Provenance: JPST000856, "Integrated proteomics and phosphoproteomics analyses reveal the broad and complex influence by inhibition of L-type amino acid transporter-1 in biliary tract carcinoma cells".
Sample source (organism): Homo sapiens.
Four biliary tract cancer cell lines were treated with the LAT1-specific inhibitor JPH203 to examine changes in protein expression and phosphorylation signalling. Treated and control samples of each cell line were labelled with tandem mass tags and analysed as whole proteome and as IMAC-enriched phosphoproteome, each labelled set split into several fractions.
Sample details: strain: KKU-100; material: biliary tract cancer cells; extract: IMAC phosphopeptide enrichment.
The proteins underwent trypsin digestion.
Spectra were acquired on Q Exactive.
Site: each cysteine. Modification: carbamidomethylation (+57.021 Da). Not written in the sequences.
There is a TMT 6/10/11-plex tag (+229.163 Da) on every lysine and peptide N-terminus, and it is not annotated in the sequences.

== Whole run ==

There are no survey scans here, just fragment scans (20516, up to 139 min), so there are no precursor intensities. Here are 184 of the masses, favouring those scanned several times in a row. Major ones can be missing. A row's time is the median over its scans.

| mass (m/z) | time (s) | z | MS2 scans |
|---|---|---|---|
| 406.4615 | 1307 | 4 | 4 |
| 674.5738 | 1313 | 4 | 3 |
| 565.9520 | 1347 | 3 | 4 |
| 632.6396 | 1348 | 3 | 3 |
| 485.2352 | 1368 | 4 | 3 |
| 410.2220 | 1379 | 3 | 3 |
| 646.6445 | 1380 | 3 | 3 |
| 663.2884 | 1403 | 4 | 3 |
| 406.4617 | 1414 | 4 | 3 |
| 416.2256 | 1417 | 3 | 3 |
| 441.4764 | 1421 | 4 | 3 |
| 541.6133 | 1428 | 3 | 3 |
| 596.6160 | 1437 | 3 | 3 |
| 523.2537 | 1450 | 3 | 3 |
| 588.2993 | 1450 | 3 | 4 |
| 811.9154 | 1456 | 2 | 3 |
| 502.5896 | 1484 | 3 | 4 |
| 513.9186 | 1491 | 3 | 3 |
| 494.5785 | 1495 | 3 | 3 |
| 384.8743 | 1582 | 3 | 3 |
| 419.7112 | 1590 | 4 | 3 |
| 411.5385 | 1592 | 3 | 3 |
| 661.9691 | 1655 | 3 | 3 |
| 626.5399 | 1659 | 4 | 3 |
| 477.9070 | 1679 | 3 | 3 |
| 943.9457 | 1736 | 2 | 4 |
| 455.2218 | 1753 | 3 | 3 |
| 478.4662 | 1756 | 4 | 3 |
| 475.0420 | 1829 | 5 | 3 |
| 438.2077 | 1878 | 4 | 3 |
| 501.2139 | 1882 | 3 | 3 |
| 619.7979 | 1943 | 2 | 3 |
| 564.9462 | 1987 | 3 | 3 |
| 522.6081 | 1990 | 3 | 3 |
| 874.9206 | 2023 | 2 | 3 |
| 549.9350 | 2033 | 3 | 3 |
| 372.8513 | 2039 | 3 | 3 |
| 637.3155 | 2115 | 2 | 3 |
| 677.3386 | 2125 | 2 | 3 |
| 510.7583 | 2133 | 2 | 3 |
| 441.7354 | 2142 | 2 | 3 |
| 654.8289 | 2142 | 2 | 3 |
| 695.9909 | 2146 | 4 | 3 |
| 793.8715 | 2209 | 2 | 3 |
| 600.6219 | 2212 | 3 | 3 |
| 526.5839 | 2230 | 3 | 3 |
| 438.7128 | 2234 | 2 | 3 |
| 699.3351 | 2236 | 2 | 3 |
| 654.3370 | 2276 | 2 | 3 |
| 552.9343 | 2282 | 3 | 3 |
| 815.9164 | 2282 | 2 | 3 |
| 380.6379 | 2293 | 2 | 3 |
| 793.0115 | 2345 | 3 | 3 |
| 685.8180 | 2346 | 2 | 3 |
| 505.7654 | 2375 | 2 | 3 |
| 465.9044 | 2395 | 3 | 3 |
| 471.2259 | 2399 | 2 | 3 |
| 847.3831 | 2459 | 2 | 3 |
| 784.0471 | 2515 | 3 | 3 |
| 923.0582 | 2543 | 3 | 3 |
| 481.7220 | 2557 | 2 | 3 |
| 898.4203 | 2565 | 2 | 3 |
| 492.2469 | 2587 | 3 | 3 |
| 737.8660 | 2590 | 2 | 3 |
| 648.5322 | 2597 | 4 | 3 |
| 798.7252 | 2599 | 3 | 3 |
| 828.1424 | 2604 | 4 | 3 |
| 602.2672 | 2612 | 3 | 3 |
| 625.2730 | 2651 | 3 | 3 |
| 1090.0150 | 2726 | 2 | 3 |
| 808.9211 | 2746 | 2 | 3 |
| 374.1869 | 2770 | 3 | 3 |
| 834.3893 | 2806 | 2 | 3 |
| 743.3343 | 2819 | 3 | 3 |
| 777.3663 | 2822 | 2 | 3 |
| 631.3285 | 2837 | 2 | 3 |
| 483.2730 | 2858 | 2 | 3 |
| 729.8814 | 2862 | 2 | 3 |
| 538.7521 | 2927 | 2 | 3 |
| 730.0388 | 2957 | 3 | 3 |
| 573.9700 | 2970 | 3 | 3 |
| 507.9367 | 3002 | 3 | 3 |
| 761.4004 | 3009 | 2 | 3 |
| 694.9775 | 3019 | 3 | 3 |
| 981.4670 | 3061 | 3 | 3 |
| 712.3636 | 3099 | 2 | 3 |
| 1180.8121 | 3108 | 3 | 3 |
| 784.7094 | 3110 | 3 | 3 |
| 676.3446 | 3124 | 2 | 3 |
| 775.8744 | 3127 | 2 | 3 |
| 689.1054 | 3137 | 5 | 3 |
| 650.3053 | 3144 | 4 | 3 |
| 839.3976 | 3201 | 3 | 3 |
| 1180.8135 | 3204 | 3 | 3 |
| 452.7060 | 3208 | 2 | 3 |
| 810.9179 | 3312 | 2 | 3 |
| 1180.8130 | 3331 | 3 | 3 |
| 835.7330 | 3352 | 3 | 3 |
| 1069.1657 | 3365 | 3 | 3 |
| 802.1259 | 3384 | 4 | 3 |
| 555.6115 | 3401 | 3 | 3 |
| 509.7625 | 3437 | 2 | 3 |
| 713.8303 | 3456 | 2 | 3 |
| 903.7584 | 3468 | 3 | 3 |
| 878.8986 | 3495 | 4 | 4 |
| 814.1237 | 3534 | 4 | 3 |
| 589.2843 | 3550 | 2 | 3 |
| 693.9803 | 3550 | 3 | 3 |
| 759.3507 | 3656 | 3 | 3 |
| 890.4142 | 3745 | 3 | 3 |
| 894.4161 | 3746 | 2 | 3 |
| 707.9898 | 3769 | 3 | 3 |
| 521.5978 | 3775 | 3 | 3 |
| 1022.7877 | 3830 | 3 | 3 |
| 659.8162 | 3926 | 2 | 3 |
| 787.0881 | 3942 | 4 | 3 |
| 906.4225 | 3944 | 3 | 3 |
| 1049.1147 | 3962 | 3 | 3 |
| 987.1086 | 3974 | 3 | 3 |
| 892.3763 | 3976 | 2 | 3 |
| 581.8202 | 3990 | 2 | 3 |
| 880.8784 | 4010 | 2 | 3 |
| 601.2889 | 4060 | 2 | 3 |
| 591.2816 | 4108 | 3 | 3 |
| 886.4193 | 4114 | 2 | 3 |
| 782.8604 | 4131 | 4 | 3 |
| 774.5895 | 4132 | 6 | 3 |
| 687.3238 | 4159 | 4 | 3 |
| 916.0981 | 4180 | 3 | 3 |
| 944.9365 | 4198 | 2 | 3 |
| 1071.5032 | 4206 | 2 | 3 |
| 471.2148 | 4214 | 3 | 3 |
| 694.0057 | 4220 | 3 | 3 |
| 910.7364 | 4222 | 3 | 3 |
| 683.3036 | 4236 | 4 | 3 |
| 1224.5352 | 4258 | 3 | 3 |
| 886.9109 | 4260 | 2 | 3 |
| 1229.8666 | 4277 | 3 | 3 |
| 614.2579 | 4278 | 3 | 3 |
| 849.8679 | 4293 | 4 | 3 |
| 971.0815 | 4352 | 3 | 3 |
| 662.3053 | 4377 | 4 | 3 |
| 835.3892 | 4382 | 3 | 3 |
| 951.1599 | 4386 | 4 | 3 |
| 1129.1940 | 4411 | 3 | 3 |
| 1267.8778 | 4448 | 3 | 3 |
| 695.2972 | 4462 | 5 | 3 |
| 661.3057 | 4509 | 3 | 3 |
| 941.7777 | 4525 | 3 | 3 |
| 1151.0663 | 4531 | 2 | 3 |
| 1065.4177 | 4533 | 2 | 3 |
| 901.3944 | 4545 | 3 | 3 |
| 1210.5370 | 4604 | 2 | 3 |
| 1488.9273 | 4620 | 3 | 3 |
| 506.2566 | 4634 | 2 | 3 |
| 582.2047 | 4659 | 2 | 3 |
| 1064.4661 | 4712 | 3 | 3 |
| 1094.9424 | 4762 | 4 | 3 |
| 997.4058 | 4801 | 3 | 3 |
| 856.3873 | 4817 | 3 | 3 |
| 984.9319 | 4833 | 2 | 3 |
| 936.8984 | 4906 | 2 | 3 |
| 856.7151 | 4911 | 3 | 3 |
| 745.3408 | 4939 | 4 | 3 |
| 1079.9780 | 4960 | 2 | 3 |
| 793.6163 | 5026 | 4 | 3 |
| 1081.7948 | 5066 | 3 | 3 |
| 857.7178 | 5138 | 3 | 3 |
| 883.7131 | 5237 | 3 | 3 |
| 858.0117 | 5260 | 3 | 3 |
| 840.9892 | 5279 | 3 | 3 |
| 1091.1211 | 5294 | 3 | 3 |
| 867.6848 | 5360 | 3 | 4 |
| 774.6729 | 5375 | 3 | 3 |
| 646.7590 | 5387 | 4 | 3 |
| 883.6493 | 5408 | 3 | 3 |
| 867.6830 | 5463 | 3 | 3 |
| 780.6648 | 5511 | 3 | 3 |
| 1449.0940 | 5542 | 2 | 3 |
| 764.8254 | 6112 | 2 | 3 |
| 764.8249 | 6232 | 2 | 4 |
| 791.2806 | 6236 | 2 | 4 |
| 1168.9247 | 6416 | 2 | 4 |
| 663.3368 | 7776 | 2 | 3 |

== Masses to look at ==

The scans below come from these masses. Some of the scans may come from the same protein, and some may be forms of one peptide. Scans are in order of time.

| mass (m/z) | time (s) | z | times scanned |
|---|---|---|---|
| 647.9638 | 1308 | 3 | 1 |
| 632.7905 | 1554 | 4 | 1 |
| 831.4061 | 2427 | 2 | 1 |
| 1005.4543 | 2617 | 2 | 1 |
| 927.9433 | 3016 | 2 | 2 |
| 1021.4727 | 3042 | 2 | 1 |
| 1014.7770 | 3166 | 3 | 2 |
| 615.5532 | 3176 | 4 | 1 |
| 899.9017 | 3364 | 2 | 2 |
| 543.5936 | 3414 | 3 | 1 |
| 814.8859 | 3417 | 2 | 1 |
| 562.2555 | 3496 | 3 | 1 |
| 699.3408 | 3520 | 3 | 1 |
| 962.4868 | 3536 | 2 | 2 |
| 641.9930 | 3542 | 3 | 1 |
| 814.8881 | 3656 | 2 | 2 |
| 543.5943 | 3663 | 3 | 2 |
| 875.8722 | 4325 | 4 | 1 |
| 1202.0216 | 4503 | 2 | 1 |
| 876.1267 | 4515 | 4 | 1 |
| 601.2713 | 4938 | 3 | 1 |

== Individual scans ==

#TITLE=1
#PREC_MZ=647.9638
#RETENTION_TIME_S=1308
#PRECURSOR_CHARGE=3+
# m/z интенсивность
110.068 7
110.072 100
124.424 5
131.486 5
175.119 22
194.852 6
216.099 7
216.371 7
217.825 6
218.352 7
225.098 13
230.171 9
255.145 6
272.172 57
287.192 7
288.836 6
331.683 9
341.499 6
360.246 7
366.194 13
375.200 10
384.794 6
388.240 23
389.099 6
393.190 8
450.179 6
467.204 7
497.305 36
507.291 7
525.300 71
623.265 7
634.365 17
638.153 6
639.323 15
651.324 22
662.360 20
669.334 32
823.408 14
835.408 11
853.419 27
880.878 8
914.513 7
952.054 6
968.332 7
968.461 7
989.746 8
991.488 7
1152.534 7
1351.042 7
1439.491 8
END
Proposed sequence: GTHHSQNPSPGSSS[Phospho]PR
Match confidence: fairly confident
Close rivals: GTHHSQNPSPGS[Phospho]SSPR (doubtful); GTHHSQNPSPGSS[Phospho]SPR (doubtful)
The peaks do not settle the modification site.
Protein: Rotatin (RTTN, Q86VV8)
Matched peaks, taking the likeliest candidate:
y1 175.12
y2 272.17
b1 287.19
b2 388.24
b3 525.30
b4 662.36
b4²⁺ 331.68
b5²⁺ 375.20
b7 991.49
y2-NH3 255.15
y7-H3PO4 669.33
y9-H3PO4 853.42
b3-H2O 507.29
b5-H2O²⁺ 366.19
b15-H3PO4²⁺ 835.41
a2 360.25
a3 497.31
a4 634.37
int SQ 216.10
int HS 225.10
int HSQN 467.20
immonium H 110.07
intact tag 230.17

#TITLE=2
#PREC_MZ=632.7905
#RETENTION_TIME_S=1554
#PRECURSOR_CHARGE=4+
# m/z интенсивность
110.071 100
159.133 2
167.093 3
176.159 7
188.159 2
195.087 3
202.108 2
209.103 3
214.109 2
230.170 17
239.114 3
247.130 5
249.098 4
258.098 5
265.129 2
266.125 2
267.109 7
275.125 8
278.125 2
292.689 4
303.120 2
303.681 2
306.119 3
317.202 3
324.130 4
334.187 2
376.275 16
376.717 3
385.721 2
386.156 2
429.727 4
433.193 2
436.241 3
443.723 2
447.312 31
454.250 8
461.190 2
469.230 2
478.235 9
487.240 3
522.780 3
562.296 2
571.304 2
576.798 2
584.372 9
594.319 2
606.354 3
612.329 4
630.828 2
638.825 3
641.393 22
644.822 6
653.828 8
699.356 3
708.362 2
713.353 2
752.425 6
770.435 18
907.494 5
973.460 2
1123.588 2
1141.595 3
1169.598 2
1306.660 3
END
Proposed sequence: SS[Phospho]SRPCS[Phospho]PVHHHEGHAK
Match confidence: tentative
Close rivals: SSS[Phospho]RPCS[Phospho]PVHHHEGHAK (tentative)
The peaks do not settle the modification site.
Protein: Ubiquitin carboxyl-terminal hydrolase 20 (USP20, Q9Y2K6)
Matched peaks, taking the likeliest candidate:
y1 376.28
y2 447.31
y3 584.37
y3²⁺ 292.69
y4 641.39
y5 770.44
y5²⁺ 385.72
y6 907.49
y6²⁺ 454.25
y7²⁺ 522.78
b1 317.20
y5-H2O 752.43
y5-H2O²⁺ 376.72
b6-H3PO4²⁺ 443.72
int GH-CO 167.09
int GH 195.09
int HA 209.10
int HE-CO 239.11
int HH-CO 247.13
int HE-H2O 249.10
int GHA 266.13
int HE 267.11
int HH 275.13
int HEG-H2O 306.12
int HEG 324.13
int PVH 334.19
int HHEG 461.19
immonium H 110.07
intact tag 230.17

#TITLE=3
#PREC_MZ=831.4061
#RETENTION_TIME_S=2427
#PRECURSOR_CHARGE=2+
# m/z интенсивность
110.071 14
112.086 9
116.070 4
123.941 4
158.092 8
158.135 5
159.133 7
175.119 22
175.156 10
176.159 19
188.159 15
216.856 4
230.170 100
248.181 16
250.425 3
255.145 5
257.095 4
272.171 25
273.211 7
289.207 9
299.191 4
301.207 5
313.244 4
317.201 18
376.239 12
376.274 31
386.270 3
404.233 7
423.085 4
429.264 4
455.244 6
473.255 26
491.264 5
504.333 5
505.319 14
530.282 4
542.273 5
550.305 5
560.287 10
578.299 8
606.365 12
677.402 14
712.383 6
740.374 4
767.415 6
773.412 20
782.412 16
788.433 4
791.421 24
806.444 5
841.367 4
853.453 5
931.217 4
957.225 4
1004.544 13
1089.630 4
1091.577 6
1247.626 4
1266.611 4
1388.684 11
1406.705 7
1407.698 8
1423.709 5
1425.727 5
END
Proposed sequence: SSSS[Phospho]PTEATEK
Match confidence: leaning
Close rivals: SSS[Phospho]SPTEATEK (doubtful)
The peaks do not settle the modification site.
Protein: C-type mannose receptor 2 (MRC2, Q9UBG0)
Matched peaks, taking the likeliest candidate:
y1 376.27
y2 505.32
y3 606.37
y4 677.40
y5 806.44
y7 1004.54
b1 317.20
b2 404.23
b3 491.26
y5-H2O 788.43
y10-H3PO4 1247.63
b3-H2O 473.26
b4-H3PO4 560.29
a1 289.21
a2 376.24
precursor-H3PO4²⁺ 782.41
intact tag 230.17

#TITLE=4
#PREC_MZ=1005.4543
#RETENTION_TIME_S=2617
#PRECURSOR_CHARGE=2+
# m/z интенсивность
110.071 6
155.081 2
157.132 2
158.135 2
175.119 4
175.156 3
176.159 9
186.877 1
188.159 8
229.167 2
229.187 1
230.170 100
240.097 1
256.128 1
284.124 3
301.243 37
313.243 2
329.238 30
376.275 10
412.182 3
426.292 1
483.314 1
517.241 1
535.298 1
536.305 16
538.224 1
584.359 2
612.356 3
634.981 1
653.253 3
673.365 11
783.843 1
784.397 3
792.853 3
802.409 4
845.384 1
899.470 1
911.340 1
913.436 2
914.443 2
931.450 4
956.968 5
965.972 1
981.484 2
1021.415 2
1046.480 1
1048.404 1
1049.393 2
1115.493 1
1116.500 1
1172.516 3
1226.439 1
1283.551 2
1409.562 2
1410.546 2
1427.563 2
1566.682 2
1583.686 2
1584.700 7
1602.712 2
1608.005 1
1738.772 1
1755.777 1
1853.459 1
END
Proposed sequence: VPGEQGS[Phospho]DEEHCK
Match confidence: confident
Protein: Protein timeless homolog (TIMELESS, Q9UNS1)
Matched peaks:
y1 376.28
y2 536.31
y3 673.37
y4 802.41
y5 931.45
y6 1046.48
b1 329.24
b2 426.29
b3 483.31
b4 612.36
y4-H2O 784.40
y5-H2O 913.44
y7-H3PO4 1115.49
y8-H3PO4 1172.52
y12-H3PO4 1583.69
b8-H3PO4 981.48
a1 301.24
a4 584.36
int PG 155.08
int PGE 284.12
int PGEQ 412.18
immonium H 110.07
intact tag 230.17
y5-H2O isotope 914.44
y7-H3PO4 isotope 1116.50

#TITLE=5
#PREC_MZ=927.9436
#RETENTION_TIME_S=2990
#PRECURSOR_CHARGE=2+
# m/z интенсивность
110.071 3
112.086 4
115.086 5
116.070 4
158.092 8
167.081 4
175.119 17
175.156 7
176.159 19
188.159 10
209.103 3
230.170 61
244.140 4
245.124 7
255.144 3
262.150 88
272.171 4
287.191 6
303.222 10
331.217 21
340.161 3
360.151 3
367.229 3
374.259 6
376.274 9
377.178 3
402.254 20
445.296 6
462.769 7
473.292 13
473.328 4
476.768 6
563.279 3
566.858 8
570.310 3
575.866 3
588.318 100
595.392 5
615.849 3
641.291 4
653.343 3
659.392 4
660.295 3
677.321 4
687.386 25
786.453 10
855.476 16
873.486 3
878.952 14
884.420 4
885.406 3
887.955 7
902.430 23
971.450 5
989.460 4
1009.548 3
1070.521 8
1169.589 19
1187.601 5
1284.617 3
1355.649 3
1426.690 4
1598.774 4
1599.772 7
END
Proposed sequence: TAADVVS[Phospho]PGANSVDSR
Match confidence: confident
Protein: OTU domain-containing protein 4 (OTUD4, Q01804)
Matched peaks:
y1 175.12
y2 262.15
y3 377.18
y5 563.28
y6 677.32
y9 902.43
b1 331.22
b2 402.25
b3 473.29
b4 588.32
b5 687.39
b6 786.45
y1-NH3 158.09
y2-H2O 244.14
y2-NH3 245.12
y3-NH3 360.15
y6-NH3 660.30
y9-H2O 884.42
y9-NH3 885.41
y10-H3PO4 971.45
y11-H3PO4 1070.52
y12-H3PO4 1169.59
y13-H3PO4 1284.62
y14-H3PO4 1355.65
y15-H3PO4 1426.69
b4-H2O 570.31
b7-H3PO4 855.48
b9-H3PO4 1009.55
a1 303.22
a2 374.26
a3 445.30
a5 659.39
precursor-H3PO4²⁺ 878.95
int PGAN 340.16
immonium R-NH3 112.09
intact tag 230.17

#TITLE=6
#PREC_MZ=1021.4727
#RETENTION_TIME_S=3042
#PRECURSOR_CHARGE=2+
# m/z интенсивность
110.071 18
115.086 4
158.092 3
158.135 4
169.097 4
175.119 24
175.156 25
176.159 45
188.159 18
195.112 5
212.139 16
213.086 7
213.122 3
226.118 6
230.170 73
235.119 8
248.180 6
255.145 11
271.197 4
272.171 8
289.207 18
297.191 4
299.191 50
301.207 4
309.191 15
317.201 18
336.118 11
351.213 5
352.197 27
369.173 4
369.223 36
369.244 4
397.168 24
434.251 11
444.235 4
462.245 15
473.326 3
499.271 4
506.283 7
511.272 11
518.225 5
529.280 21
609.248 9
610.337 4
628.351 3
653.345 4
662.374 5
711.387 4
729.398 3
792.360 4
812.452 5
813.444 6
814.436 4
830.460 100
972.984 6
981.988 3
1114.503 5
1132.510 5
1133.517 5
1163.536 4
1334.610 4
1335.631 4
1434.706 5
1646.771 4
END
Proposed sequence: S[Phospho]PDVTAGCDPAGVHPPR
Match confidence: fairly confident
Close rivals: SPDVT[Phospho]AGCDPAGVHPPR (doubtful)
The peaks do not settle the modification site.
Protein: RNA cytosine C(5)-methyltransferase NSUN2 (NSUN2, Q08J23)
Matched peaks, taking the likeliest candidate:
y1 175.12
y2 272.17
y3 369.22
y4 506.28
y6 662.37
y8 830.46
b1 397.17
b3 609.25
y1-NH3 158.09
y2-NH3 255.15
y3-H2O 351.21
y3-NH3 352.20
b3-H3PO4 511.27
b4-H3PO4 610.34
b5-H3PO4 711.39
b9-H3PO4 1114.50
a1 369.17
int PAG 226.12
int PAGVH 462.25
immonium H 110.07
intact tag 230.17

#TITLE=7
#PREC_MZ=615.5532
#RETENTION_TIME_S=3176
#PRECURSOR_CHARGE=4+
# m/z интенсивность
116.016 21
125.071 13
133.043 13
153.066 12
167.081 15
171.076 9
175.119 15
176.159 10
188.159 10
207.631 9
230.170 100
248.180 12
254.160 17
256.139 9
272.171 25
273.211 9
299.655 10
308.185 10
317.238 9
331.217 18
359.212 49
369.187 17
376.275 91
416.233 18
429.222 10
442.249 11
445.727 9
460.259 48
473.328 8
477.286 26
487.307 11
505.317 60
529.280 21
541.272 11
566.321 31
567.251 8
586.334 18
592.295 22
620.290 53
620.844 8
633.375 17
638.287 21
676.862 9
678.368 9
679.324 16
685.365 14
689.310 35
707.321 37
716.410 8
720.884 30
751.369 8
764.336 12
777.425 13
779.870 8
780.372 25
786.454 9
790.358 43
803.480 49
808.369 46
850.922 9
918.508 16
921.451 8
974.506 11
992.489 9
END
Proposed sequence: ETCSTLAES[Phospho]PRN[Deamidated]GLQEK
Match confidence: fairly confident
Protein: Enhancer of mRNA-decapping protein 4 (EDC4, Q6P2E9)
Matched peaks:
y1 376.28
y2 505.32
y3 633.38
y5 803.48
y6 918.51
y8²⁺ 586.33
b1 359.21
b2 460.26
b3 620.29
b4 707.32
b5 808.37
b6 921.45
b7 992.49
y2-H2O 487.31
y3-H2O²⁺ 308.19
y5-NH3 786.45
y9-H3PO4²⁺ 620.84
y10-H3PO4²⁺ 685.37
y11-H3PO4²⁺ 720.88
y12-H3PO4²⁺ 777.43
b2-H2O 442.25
b4-H2O 689.31
b5-H2O 790.36
b12-H3PO4²⁺ 779.87
a1 331.22
a3 592.30
a4 679.32
a5 780.37
int PR 254.16
int PRN[Deamidated] 369.19
immonium C(cam) 133.04
intact tag 230.17

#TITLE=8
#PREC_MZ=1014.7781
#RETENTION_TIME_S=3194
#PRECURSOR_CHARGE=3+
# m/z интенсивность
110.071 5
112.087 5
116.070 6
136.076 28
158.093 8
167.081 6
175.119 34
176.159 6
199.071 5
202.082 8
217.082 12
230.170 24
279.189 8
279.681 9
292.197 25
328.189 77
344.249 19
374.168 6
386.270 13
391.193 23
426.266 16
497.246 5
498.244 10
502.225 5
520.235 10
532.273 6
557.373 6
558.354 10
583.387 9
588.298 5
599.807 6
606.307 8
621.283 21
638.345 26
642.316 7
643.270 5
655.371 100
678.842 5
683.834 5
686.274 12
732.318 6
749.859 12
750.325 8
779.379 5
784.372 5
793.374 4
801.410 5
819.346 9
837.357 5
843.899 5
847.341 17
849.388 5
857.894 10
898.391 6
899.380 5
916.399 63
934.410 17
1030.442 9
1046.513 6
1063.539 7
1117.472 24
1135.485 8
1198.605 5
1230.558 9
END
Proposed sequence: RGPN[Deamidated]Y[Phospho]TSGYGTNSELSNPSETESER
Match confidence: leaning
Close rivals: RGPNYTSGYGTNSELSNPS[Phospho]ETESER selected as M+1 (doubtful)
Protein: RNA-binding protein FXR1 (FXR1, P51114)
Matched peaks, taking the likeliest candidate:
y1 175.12
y3 391.19
y4 520.24
y5 621.28
y6 750.33
y7 837.36
y8 934.41
y10 1135.49
b1 386.27
b4 655.37
b4²⁺ 328.19
y1-NH3 158.09
y3-NH3 374.17
y4-H2O 502.23
y6-H2O 732.32
y7-H2O 819.35
y8-H2O 916.40
y9-H2O 1030.44
y10-H2O 1117.47
y11-H2O 1230.56
b2-NH3 426.27
b4-NH3 638.35
int SE-H2O 199.07
int NS 202.08
int SE 217.08
immonium R-NH3 112.09
immonium Y 136.08
intact tag 230.17

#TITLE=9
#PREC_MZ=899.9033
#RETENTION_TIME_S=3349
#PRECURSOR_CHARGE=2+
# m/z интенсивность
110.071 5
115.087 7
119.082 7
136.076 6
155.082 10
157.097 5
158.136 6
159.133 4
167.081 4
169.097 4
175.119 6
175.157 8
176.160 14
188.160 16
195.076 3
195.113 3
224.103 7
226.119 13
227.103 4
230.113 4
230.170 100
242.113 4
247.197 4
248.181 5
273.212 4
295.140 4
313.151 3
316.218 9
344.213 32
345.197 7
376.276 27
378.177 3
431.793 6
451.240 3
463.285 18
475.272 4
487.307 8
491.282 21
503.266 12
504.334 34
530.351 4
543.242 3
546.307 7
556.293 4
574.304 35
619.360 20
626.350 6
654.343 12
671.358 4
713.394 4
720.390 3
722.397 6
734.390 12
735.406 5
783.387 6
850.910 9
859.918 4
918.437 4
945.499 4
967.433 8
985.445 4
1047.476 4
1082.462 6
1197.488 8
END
Proposed sequence: NFYES[Phospho]DDDQK
Match confidence: confident
Protein: AP-3 complex subunit beta-1 (AP3B1, O00203)
Matched peaks:
y1 376.28
y2 504.33
y3 619.36
y4 734.39
b1 344.21
b2 491.28
b3 654.34
b4 783.39
y2-NH3 487.31
y6-H3PO4 918.44
y7-H3PO4 1047.48
b6-H3PO4 967.43
b7-H3PO4 1082.46
b8-H3PO4 1197.49
a1 316.22
a2 463.29
a3 626.35
precursor-H3PO4²⁺ 850.91
immonium Y 136.08
intact tag 230.17

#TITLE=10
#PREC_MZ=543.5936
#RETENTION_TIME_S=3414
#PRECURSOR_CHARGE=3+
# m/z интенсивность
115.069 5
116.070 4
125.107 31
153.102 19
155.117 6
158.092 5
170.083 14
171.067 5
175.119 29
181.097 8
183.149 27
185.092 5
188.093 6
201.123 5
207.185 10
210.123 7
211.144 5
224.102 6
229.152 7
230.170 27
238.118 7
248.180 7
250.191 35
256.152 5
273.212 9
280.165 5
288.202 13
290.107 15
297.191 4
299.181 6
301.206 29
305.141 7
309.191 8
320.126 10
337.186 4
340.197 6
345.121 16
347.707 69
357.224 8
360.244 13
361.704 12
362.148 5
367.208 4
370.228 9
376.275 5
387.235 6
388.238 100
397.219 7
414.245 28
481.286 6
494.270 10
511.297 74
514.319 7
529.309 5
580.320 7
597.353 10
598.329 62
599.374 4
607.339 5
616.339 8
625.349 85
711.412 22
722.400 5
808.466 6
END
Proposed sequence: ASPGT[Phospho]PLSPGS[Phospho]LR
Match confidence: confident
Protein: Solute carrier organic anion transporter family member 4A1 (SLCO4A1, Q96BD0)
Matched peaks:
y1 175.12
y2 288.20
y5²⁺ 305.14
b1 301.21
b2 388.24
y1-NH3 158.09
y3-H3PO4 357.22
y4-H3PO4 414.25
y5-H3PO4 511.30
y5-H3PO4²⁺ 256.15
y6-H3PO4 598.33
y7-H3PO4 711.41
y8-H3PO4 808.47
b2-H2O 370.23
b5-H3PO4 625.35
b6-H3PO4 722.40
a1 273.21
a2 360.24
int PL-CO 183.15
int SP 185.09
int LS 201.12
int PL 211.14
intact tag 230.17

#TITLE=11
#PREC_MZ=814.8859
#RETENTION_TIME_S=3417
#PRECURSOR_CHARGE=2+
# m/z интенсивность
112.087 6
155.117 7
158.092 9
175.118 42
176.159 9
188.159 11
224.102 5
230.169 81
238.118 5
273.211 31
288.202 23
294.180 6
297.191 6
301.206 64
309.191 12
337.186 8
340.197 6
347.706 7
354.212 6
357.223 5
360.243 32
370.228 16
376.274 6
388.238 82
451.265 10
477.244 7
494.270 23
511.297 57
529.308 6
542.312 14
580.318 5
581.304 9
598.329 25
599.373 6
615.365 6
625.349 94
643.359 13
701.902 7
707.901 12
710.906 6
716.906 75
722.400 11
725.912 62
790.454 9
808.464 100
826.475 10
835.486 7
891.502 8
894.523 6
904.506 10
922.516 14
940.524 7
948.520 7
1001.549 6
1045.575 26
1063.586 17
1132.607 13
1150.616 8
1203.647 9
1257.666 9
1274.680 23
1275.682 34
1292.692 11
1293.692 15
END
Same neutral mass as scan 10, in a different charge state and at about the same time. The peaks in common include that scan's b1, b2, y1 and y2.
Proposed sequence: ASPGT[Phospho]PLSPGS[Phospho]LR
Match confidence: fairly confident
Protein: Solute carrier organic anion transporter family member 4A1 (SLCO4A1, Q96BD0)
Matched peaks:
y1 175.12
y2 288.20
b1 301.21
b2 388.24
b4 542.31
y1-NH3 158.09
y3-H3PO4 357.22
y5-H3PO4 511.30
y6-H3PO4 598.33
y8-H3PO4 808.46
b2-H2O 370.23
b5-H3PO4 625.35
b6-H3PO4 722.40
b7-H3PO4 835.49
b8-H3PO4 922.52
a1 273.21
a2 360.24
immonium R-NH3 112.09
intact tag 230.17

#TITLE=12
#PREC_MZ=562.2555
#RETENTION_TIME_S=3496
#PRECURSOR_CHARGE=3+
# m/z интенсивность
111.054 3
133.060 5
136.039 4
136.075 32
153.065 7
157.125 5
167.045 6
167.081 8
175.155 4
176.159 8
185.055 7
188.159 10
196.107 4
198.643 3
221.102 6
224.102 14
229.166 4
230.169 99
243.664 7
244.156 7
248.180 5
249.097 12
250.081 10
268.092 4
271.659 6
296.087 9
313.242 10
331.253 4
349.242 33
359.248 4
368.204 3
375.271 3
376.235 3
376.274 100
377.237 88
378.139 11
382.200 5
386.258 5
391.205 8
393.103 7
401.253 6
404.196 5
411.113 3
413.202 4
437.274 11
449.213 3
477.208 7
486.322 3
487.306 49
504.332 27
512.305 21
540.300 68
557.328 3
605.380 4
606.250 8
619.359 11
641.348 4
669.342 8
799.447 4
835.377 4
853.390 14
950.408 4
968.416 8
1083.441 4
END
Against scan 9, the neutral mass is about 114.05 Da lighter. The peaks in common include that scan's y1, y2 and y3. Moved by the same mass: scan 9's b2 to 377.24 (b1 here), b3 to 540.30 (b2 here), b4 to 669.34 (b3 here).
Proposed sequence: FYES[Phospho]DDDQK
Match confidence: confident
Protein: AP-3 complex subunit beta-1 (AP3B1, O00203)
Matched peaks:
y1 376.27
y2 504.33
y3 619.36
b1 377.24
b2 540.30
b3 669.34
y1-NH3 359.25
y2-H2O 486.32
y2-NH3 487.31
y2-NH3²⁺ 244.16
b5-H3PO4 853.39
b6-H3PO4 968.42
b7-H3PO4 1083.44
a1 349.24
a2 512.31
a3 641.35
immonium Y 136.08
intact tag 230.17

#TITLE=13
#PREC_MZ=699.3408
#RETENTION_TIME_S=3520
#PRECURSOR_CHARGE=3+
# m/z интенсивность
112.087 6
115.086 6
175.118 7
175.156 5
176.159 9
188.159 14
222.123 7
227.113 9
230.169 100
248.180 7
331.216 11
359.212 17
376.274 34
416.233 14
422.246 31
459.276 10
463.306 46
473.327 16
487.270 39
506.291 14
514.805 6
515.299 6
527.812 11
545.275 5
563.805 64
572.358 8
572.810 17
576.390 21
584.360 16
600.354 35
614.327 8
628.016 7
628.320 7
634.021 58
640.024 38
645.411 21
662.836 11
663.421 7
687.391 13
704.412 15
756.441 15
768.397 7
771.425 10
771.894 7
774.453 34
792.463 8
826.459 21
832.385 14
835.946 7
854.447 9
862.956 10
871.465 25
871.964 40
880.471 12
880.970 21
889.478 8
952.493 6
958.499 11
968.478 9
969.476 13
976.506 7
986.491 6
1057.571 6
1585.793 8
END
Proposed sequence: EGALSRVS[Phospho]DES[Phospho]LSK
Match confidence: confident
Protein: Sodium-dependent phosphate transporter 2 (SLC20A2, Q08357)
Matched peaks:
y1 376.27
y2 463.31
y3 576.39
b1 359.21
b2 416.23
b3 487.27
b4 600.35
b5 687.39
b6²⁺ 422.25
y4-H3PO4 645.41
y5-H3PO4 774.45
y6-H3PO4 889.48
y12-NH3²⁺ 832.39
b6-NH3 826.46
b8-H3PO4²⁺ 506.29
b9-H3PO4²⁺ 563.81
b10-H3PO4²⁺ 628.32
a1 331.22
a3 459.28
a4 572.36
immonium R-NH3 112.09
intact tag 230.17

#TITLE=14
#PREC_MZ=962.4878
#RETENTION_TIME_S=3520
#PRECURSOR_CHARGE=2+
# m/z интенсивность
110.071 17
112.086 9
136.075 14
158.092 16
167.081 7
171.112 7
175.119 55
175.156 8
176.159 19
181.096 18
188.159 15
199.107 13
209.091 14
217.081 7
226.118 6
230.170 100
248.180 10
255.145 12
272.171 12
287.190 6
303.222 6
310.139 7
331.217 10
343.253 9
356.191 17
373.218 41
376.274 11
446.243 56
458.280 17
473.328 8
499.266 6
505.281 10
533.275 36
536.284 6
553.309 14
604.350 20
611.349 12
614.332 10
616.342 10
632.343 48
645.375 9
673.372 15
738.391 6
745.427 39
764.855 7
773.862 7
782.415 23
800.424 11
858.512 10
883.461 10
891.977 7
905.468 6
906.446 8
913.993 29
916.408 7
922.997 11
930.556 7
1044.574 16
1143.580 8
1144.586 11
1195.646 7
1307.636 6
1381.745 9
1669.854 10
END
Proposed sequence: TDSVIIADQTPT[Phospho]PTR
Match confidence: leaning
Close rivals: TDSVIIADQT[Phospho]PTPTR (doubtful)
The peaks do not settle the modification site.
Protein: Cyclic AMP-dependent transcription factor ATF-7 (ATF7, P17544)
Matched peaks, taking the likeliest candidate:
y1 175.12
y3 373.22
b1 331.22
b2 446.24
b3 533.28
b4 632.34
b5 745.43
b6 858.51
b8 1044.57
y1-NH3 158.09
y3-NH3 356.19
y5-H3PO4 553.31
y7-H3PO4 782.42
b4-H2O 614.33
a1 303.22
a3 505.28
a4 604.35
int TP-CO 171.11
int TP-H2O 181.10
int TP 199.11
immonium R-NH3 112.09
intact tag 230.17

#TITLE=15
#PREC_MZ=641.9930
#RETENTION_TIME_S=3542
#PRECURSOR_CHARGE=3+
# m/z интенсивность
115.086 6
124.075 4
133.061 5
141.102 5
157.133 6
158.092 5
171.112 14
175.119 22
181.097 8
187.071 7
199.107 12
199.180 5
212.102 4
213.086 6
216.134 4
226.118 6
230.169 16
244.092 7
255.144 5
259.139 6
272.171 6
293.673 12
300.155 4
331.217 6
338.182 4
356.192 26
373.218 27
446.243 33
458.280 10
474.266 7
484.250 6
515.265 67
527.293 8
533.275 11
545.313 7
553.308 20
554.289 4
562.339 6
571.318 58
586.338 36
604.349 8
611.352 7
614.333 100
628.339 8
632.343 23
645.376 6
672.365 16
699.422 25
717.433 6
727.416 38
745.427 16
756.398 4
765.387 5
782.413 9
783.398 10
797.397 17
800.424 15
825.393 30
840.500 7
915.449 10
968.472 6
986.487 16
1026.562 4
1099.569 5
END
Proposed sequence: TDS[Phospho]VIIADQTPTPTR
Match confidence: confident
Protein: Cyclic AMP-dependent transcription factor ATF-7 (ATF7, P17544)
Matched peaks:
y1 175.12
y3 373.22
y4 474.27
y5 571.32
y6 672.37
y7 800.42
y8 915.45
y9 986.49
y10 1099.57
b1 331.22
b2 446.24
b5 825.39
y1-NH3 158.09
y2-NH3 259.14
y3-NH3 356.19
y5-H2O 553.31
y5-NH3 554.29
y7-H2O 782.41
y7-NH3 783.40
y9-H2O 968.47
b3-H3PO4 515.27
b4-H3PO4 614.33
b5-H3PO4 727.42
b6-H3PO4 840.50
b8-H3PO4 1026.56
a5 797.40
int TP-CO 171.11
int TP-H2O 181.10
int AD 187.07
int TP 199.11
int DQ 244.09
int IAD 300.16
intact tag 230.17

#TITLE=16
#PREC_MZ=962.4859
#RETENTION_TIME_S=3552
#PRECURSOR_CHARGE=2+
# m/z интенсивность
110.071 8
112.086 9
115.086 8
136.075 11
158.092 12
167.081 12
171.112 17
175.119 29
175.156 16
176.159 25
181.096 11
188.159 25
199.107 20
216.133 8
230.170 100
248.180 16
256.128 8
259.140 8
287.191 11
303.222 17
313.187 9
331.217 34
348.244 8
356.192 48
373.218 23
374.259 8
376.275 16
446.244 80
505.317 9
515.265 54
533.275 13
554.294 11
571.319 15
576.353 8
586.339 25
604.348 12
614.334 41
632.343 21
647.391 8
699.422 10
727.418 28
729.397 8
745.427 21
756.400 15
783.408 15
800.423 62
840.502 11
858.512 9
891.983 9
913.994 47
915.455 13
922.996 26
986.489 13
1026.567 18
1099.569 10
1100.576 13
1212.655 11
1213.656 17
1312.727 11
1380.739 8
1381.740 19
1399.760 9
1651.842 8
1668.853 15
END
The same neutral mass as scan 15, in a different charge state and at about the same time. Recurring here: scan 15's b2, y1, y3, y5, y7, y8, y9 and y10.
Proposed sequence: TDS[Phospho]VIIADQTPTPTR
Match confidence: confident
Protein: Cyclic AMP-dependent transcription factor ATF-7 (ATF7, P17544)
Matched peaks:
y1 175.12
y3 373.22
y5 571.32
y7 800.42
y8 915.46
y9 986.49
y10 1099.57
y11 1212.66
b1 331.22
b2 446.24
y1-NH3 158.09
y2-NH3 259.14
y3-NH3 356.19
y5-NH3 554.29
y13-H3PO4 1380.74
b3-H3PO4 515.27
b4-H3PO4 614.33
b5-H3PO4 727.42
b6-H3PO4 840.50
b8-H3PO4 1026.57
a1 303.22
int TP-CO 171.11
int TP-H2O 181.10
int TP 199.11
immonium R-NH3 112.09
intact tag 230.17
y10 isotope 1100.58
y11 isotope 1213.66

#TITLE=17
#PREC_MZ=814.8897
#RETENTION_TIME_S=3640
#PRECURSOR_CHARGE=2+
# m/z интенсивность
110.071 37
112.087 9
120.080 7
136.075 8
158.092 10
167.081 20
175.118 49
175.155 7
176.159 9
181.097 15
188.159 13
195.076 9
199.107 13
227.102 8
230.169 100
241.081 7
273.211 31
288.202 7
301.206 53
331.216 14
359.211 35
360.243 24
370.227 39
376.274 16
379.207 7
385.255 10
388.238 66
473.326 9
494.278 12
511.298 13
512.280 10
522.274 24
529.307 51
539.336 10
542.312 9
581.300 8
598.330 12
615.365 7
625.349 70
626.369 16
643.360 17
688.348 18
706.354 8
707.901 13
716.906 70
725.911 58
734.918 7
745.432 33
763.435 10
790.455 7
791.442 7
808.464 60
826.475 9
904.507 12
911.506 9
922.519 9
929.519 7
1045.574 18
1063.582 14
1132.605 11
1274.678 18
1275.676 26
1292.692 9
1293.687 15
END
Same neutral mass as scan 10, in a different charge state, but 4 min later. A modification may sit on another residue here, which would move the fragments between the two sites. Recurring here: scan 10's b1, b2, y1 and y2.
Proposed sequence: ASPGT[Phospho]PLS[Phospho]PGSLR
Match confidence: fairly confident
Protein: Solute carrier organic anion transporter family member 4A1 (SLCO4A1, Q96BD0)
Matched peaks:
y1 175.12
y2 288.20
y5 529.31
b1 301.21
b2 388.24
b4 542.31
y1-NH3 158.09
y5-H2O 511.30
y5-NH3 512.28
y6-H3PO4 598.33
y8-H3PO4 808.46
b2-H2O 370.23
b5-H3PO4 625.35
a1 273.21
a2 360.24
immonium R-NH3 112.09
intact tag 230.17

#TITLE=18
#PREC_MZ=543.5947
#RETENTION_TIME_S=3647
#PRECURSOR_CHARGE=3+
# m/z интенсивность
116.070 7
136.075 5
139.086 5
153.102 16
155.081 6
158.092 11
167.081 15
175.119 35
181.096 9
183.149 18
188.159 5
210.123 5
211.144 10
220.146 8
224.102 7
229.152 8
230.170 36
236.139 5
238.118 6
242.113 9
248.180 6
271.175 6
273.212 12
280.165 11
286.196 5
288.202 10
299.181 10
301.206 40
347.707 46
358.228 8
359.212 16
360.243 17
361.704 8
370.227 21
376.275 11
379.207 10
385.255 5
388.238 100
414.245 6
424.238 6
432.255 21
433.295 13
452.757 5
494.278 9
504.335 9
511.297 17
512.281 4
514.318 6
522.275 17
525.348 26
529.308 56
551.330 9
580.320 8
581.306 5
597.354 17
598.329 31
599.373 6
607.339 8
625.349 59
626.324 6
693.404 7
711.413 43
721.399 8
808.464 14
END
Same neutral mass as scan 17, at another charge and at about the same time. Recurring here: scan 17's b1, b2, y1, y2 and y5.
Proposed sequence: ASPGT[Phospho]PLS[Phospho]PGSLR
Match confidence: confident
Protein: Solute carrier organic anion transporter family member 4A1 (SLCO4A1, Q96BD0)
Matched peaks:
y1 175.12
y2 288.20
y4 432.26
y5 529.31
b1 301.21
b2 388.24
y1-NH3 158.09
y2-NH3 271.18
y4-H2O 414.25
y5-H2O 511.30
y5-NH3 512.28
y6-H3PO4 598.33
y7-H3PO4 711.41
y8-H3PO4 808.46
b2-H2O 370.23
b5-H3PO4 625.35
a1 273.21
a2 360.24
int PG 155.08
int PL-CO 183.15
int PL 211.14
int SPG-H2O 224.10
int SPG 242.11
intact tag 230.17

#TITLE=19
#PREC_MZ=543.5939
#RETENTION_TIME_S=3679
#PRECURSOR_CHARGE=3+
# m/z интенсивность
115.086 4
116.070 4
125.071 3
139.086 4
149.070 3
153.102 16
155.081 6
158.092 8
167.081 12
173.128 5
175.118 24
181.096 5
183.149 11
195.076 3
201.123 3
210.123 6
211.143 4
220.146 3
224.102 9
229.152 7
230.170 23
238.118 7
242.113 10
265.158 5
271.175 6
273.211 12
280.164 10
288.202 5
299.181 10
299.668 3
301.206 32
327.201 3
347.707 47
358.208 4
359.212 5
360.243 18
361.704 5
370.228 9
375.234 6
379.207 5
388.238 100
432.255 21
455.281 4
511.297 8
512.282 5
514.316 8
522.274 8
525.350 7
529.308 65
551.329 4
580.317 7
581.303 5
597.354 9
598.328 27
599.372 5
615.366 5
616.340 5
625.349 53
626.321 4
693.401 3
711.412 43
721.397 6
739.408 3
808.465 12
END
The same precursor as scan 10, but 4 min later. A modification may sit on another residue here, which would move the fragments between the two sites. Recurring here: scan 10's b1, b2, y1 and y2.
Proposed sequence: ASPGT[Phospho]PLS[Phospho]PGSLR
Match confidence: confident
Protein: Solute carrier organic anion transporter family member 4A1 (SLCO4A1, Q96BD0)
Matched peaks:
y1 175.12
y2 288.20
y3 375.23
y4 432.26
y5 529.31
y5²⁺ 265.16
b1 301.21
b2 388.24
y1-NH3 158.09
y2-NH3 271.18
y3-NH3 358.21
y5-H2O 511.30
y5-NH3 512.28
y6-H3PO4 598.33
y6-H3PO4²⁺ 299.67
y7-H3PO4 711.41
y8-H3PO4 808.47
b2-H2O 370.23
b5-H3PO4 625.35
a1 273.21
a2 360.24
int PG 155.08
int SL-CO 173.13
int PL-CO 183.15
int SL 201.12
int PL 211.14
int SPG-H2O 224.10
int SPG 242.11
intact tag 230.17

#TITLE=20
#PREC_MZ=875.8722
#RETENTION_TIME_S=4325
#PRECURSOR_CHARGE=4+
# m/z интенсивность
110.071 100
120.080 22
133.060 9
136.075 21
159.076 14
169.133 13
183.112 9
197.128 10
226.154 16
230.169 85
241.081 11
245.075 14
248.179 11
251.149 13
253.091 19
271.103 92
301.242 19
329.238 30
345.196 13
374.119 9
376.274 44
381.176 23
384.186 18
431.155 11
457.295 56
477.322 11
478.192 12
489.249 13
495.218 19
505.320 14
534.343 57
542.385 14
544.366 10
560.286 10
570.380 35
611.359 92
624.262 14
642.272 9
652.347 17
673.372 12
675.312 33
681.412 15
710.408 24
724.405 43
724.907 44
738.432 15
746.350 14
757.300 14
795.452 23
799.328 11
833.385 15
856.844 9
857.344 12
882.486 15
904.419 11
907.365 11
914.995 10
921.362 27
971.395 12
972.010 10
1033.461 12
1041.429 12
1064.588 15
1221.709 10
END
Proposed sequence: DSQDASAEQS[Phospho]DHDDEVAS[Phospho]LASASGGFGTK
Match confidence: tentative
Close rivals: DSQDASAEQS[Phospho]DHDDEVASLAS[Phospho]ASGGFGTK (tentative)
The peaks do not settle the modification site.
Protein: Enhancer of mRNA-decapping protein 4 (EDC4, Q6P2E9)
Matched peaks, taking the likeliest candidate:
y1 376.27
y2 477.32
y3 534.34
y4 681.41
y5 738.43
y6 795.45
y7 882.49
b1 345.20
b3 560.29
b4 675.31
b5 746.35
b6 833.39
b7 904.42
b8 1033.46
b13-H3PO4²⁺ 799.33
b14-H3PO4²⁺ 856.84
b15-H3PO4²⁺ 921.36
immonium H 110.07
immonium F 120.08
intact tag 230.17
b14-H3PO4²⁺ isotope 857.34

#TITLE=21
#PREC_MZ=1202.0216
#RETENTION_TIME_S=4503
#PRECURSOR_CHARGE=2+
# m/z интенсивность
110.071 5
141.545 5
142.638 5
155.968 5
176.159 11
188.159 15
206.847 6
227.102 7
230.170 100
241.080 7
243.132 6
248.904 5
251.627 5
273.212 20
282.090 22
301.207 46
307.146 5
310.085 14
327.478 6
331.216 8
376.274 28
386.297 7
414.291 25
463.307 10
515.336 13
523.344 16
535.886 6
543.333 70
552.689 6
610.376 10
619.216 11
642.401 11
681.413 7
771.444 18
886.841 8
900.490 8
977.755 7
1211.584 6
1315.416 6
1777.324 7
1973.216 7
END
Proposed sequence: ALEVEES[Phospho]NS[Phospho]EDEASFK selected as M+1
Match confidence: fairly confident
Close rivals: ALEVEES[Phospho]N[Deamidated]S[Phospho]EDEASFK (doubtful)
The extra dalton could be deamidation or an isotope peak.
Protein: Protein ENL (MLLT1, Q03111)
Matched peaks, taking the likeliest candidate:
y1 376.27
y2 523.34
y3 610.38
y4 681.41
b1 301.21
b2 414.29
b3 543.33
b4 642.40
b5 771.44
b6 900.49
a1 273.21
a2 386.30
a3 515.34
int LE 243.13
intact tag 230.17

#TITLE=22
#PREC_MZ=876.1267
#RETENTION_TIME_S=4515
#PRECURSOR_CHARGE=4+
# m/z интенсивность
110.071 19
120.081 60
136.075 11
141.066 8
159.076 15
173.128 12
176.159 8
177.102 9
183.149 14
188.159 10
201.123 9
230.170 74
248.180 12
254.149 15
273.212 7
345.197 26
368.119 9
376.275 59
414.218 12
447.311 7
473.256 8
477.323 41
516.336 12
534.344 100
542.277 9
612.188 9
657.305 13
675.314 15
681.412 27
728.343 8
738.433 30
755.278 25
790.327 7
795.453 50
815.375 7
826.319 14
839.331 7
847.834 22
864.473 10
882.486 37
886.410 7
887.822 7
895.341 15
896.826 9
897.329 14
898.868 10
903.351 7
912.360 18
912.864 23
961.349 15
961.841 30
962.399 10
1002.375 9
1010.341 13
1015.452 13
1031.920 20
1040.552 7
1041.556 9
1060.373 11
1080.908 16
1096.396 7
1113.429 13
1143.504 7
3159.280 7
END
Proposed sequence: DS[Phospho]QDASAEQS[Phospho]DHDDEVASLASASGGFGTK selected as M+1
Match confidence: confident
Protein: Enhancer of mRNA-decapping protein 4 (EDC4, Q6P2E9)
Matched peaks:
y1 376.28
y2 477.32
y3 534.34
y4 681.41
y5 738.43
y6 795.45
y7 882.49
y9 1040.55
b1 345.20
b4 755.28
b5 826.32
b8 1113.43
b15²⁺ 1010.34
y3-H2O 516.34
y7-H2O 864.47
b2-H3PO4 414.22
b3-H3PO4 542.28
b4-H3PO4 657.31
b5-H3PO4 728.34
b6-H3PO4 815.38
b6-H2O 895.34
b7-H3PO4 886.41
b8-H3PO4 1015.45
b8-NH3 1096.40
b9-H3PO4 1143.50
b14-H3PO4²⁺ 896.83
b15-H3PO4²⁺ 961.35
int AS-H2O 141.07
int AS 159.08
int SL-CO 173.13
int SL 201.12
int DHD 368.12
immonium H 110.07
immonium F 120.08
intact tag 230.17
b14-H3PO4²⁺ isotope 897.33
y9 isotope 1041.56

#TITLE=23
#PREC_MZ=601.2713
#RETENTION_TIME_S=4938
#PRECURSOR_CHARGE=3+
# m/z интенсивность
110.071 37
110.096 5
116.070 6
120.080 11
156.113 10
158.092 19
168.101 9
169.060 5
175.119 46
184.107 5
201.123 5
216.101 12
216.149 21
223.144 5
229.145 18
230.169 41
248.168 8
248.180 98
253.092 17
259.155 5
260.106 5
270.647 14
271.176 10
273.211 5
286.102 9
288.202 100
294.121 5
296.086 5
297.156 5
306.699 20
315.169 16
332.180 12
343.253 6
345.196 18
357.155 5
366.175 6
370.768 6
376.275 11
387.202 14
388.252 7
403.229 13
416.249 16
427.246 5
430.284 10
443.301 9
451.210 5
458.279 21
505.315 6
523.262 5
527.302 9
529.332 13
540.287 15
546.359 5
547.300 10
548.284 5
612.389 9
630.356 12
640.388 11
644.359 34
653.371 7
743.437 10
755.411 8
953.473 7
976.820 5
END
Proposed sequence: DIS[Phospho]LDS[Phospho]ELHDLR
Match confidence: confident
Protein: Thyroid receptor-interacting protein 11 (TRIP11, Q15643)
Matched peaks:
y1 175.12
y2 288.20
y3 403.23
y4 540.29
y4²⁺ 270.65
y5 653.37
b1 345.20
b2 458.28
y1-NH3 158.09
y2-NH3 271.18
y4-NH3 523.26
b3-H3PO4 527.30
b4-H3PO4 640.39
b5-H3PO4 755.41
a2 430.28
int LHD 366.18
immonium H 110.07
intact tag 230.17

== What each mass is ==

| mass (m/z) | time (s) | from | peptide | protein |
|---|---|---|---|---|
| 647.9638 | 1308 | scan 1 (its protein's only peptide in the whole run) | GTHHSQNPSPGSSS[Phospho]PR (site uncertain) | RTTN (rests on one peptide) |
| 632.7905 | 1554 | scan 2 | SS[Phospho]SRPCS[Phospho]PVHHHEGHAK (site uncertain) | USP20 |
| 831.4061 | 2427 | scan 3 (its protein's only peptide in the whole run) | SSSS[Phospho]PTEATEK (site uncertain) | MRC2 (rests on one peptide) |
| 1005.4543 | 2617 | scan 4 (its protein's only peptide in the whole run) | VPGEQGS[Phospho]DEEHCK | TIMELESS (rests on one peptide) |
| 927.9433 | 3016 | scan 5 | TAADVVS[Phospho]PGANSVDSR | OTUD4 |
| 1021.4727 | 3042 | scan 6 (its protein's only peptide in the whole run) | S[Phospho]PDVTAGCDPAGVHPPR (site uncertain) | NSUN2 (rests on one peptide) |
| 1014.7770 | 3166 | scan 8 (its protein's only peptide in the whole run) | RGPN[Deamidated]Y[Phospho]TSGYGTNSELSNPSETESER (modification uncertain) | FXR1 (rests on one peptide) |
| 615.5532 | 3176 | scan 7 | ETCSTLAES[Phospho]PRN[Deamidated]GLQEK | EDC4 |
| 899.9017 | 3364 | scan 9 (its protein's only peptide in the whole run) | NFYES[Phospho]DDDQK | AP3B1 (rests on one peptide) |
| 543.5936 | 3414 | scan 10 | ASPGT[Phospho]PLSPGS[Phospho]LR | SLCO4A1 |
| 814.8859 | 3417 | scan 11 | ASPGT[Phospho]PLSPGS[Phospho]LR | SLCO4A1 |
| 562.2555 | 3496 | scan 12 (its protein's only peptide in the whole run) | FYES[Phospho]DDDQK | AP3B1 (rests on one peptide) |
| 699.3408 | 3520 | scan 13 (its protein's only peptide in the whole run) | EGALSRVS[Phospho]DES[Phospho]LSK | SLC20A2 (rests on one peptide) |
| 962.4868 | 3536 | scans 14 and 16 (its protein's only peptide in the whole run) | TDS[Phospho]VIIADQTPTPTR | ATF7 (rests on one peptide) |
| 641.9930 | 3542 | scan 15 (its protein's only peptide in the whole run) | TDS[Phospho]VIIADQTPTPTR | ATF7 (rests on one peptide) |
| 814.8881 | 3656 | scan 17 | ASPGT[Phospho]PLS[Phospho]PGSLR | SLCO4A1 |
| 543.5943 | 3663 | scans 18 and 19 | ASPGT[Phospho]PLS[Phospho]PGSLR | SLCO4A1 |
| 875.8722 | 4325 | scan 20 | DSQDASAEQS[Phospho]DHDDEVAS[Phospho]LASASGGFGTK (site uncertain) | EDC4 |
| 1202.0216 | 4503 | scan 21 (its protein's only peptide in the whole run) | ALEVEES[Phospho]NS[Phospho]EDEASFK selected as M+1 | MLLT1 (rests on one peptide) |
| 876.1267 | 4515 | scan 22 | DS[Phospho]QDASAEQS[Phospho]DHDDEVASLASASGGFGTK selected as M+1 | EDC4 |
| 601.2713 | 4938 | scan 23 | DIS[Phospho]LDS[Phospho]ELHDLR | TRIP11 |

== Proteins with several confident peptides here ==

- Scans 7, 20 and 22: 2 peptides of Enhancer of mRNA-decapping protein 4 (EDC4, Q6P2E9). These scans cover residues 836-852 and 870-898 of its 1401 residues.
- Scans 9 and 12: 2 peptides of AP-3 complex subunit beta-1 (AP3B1, O00203). These scans cover residues 272-281 of its 1094 residues.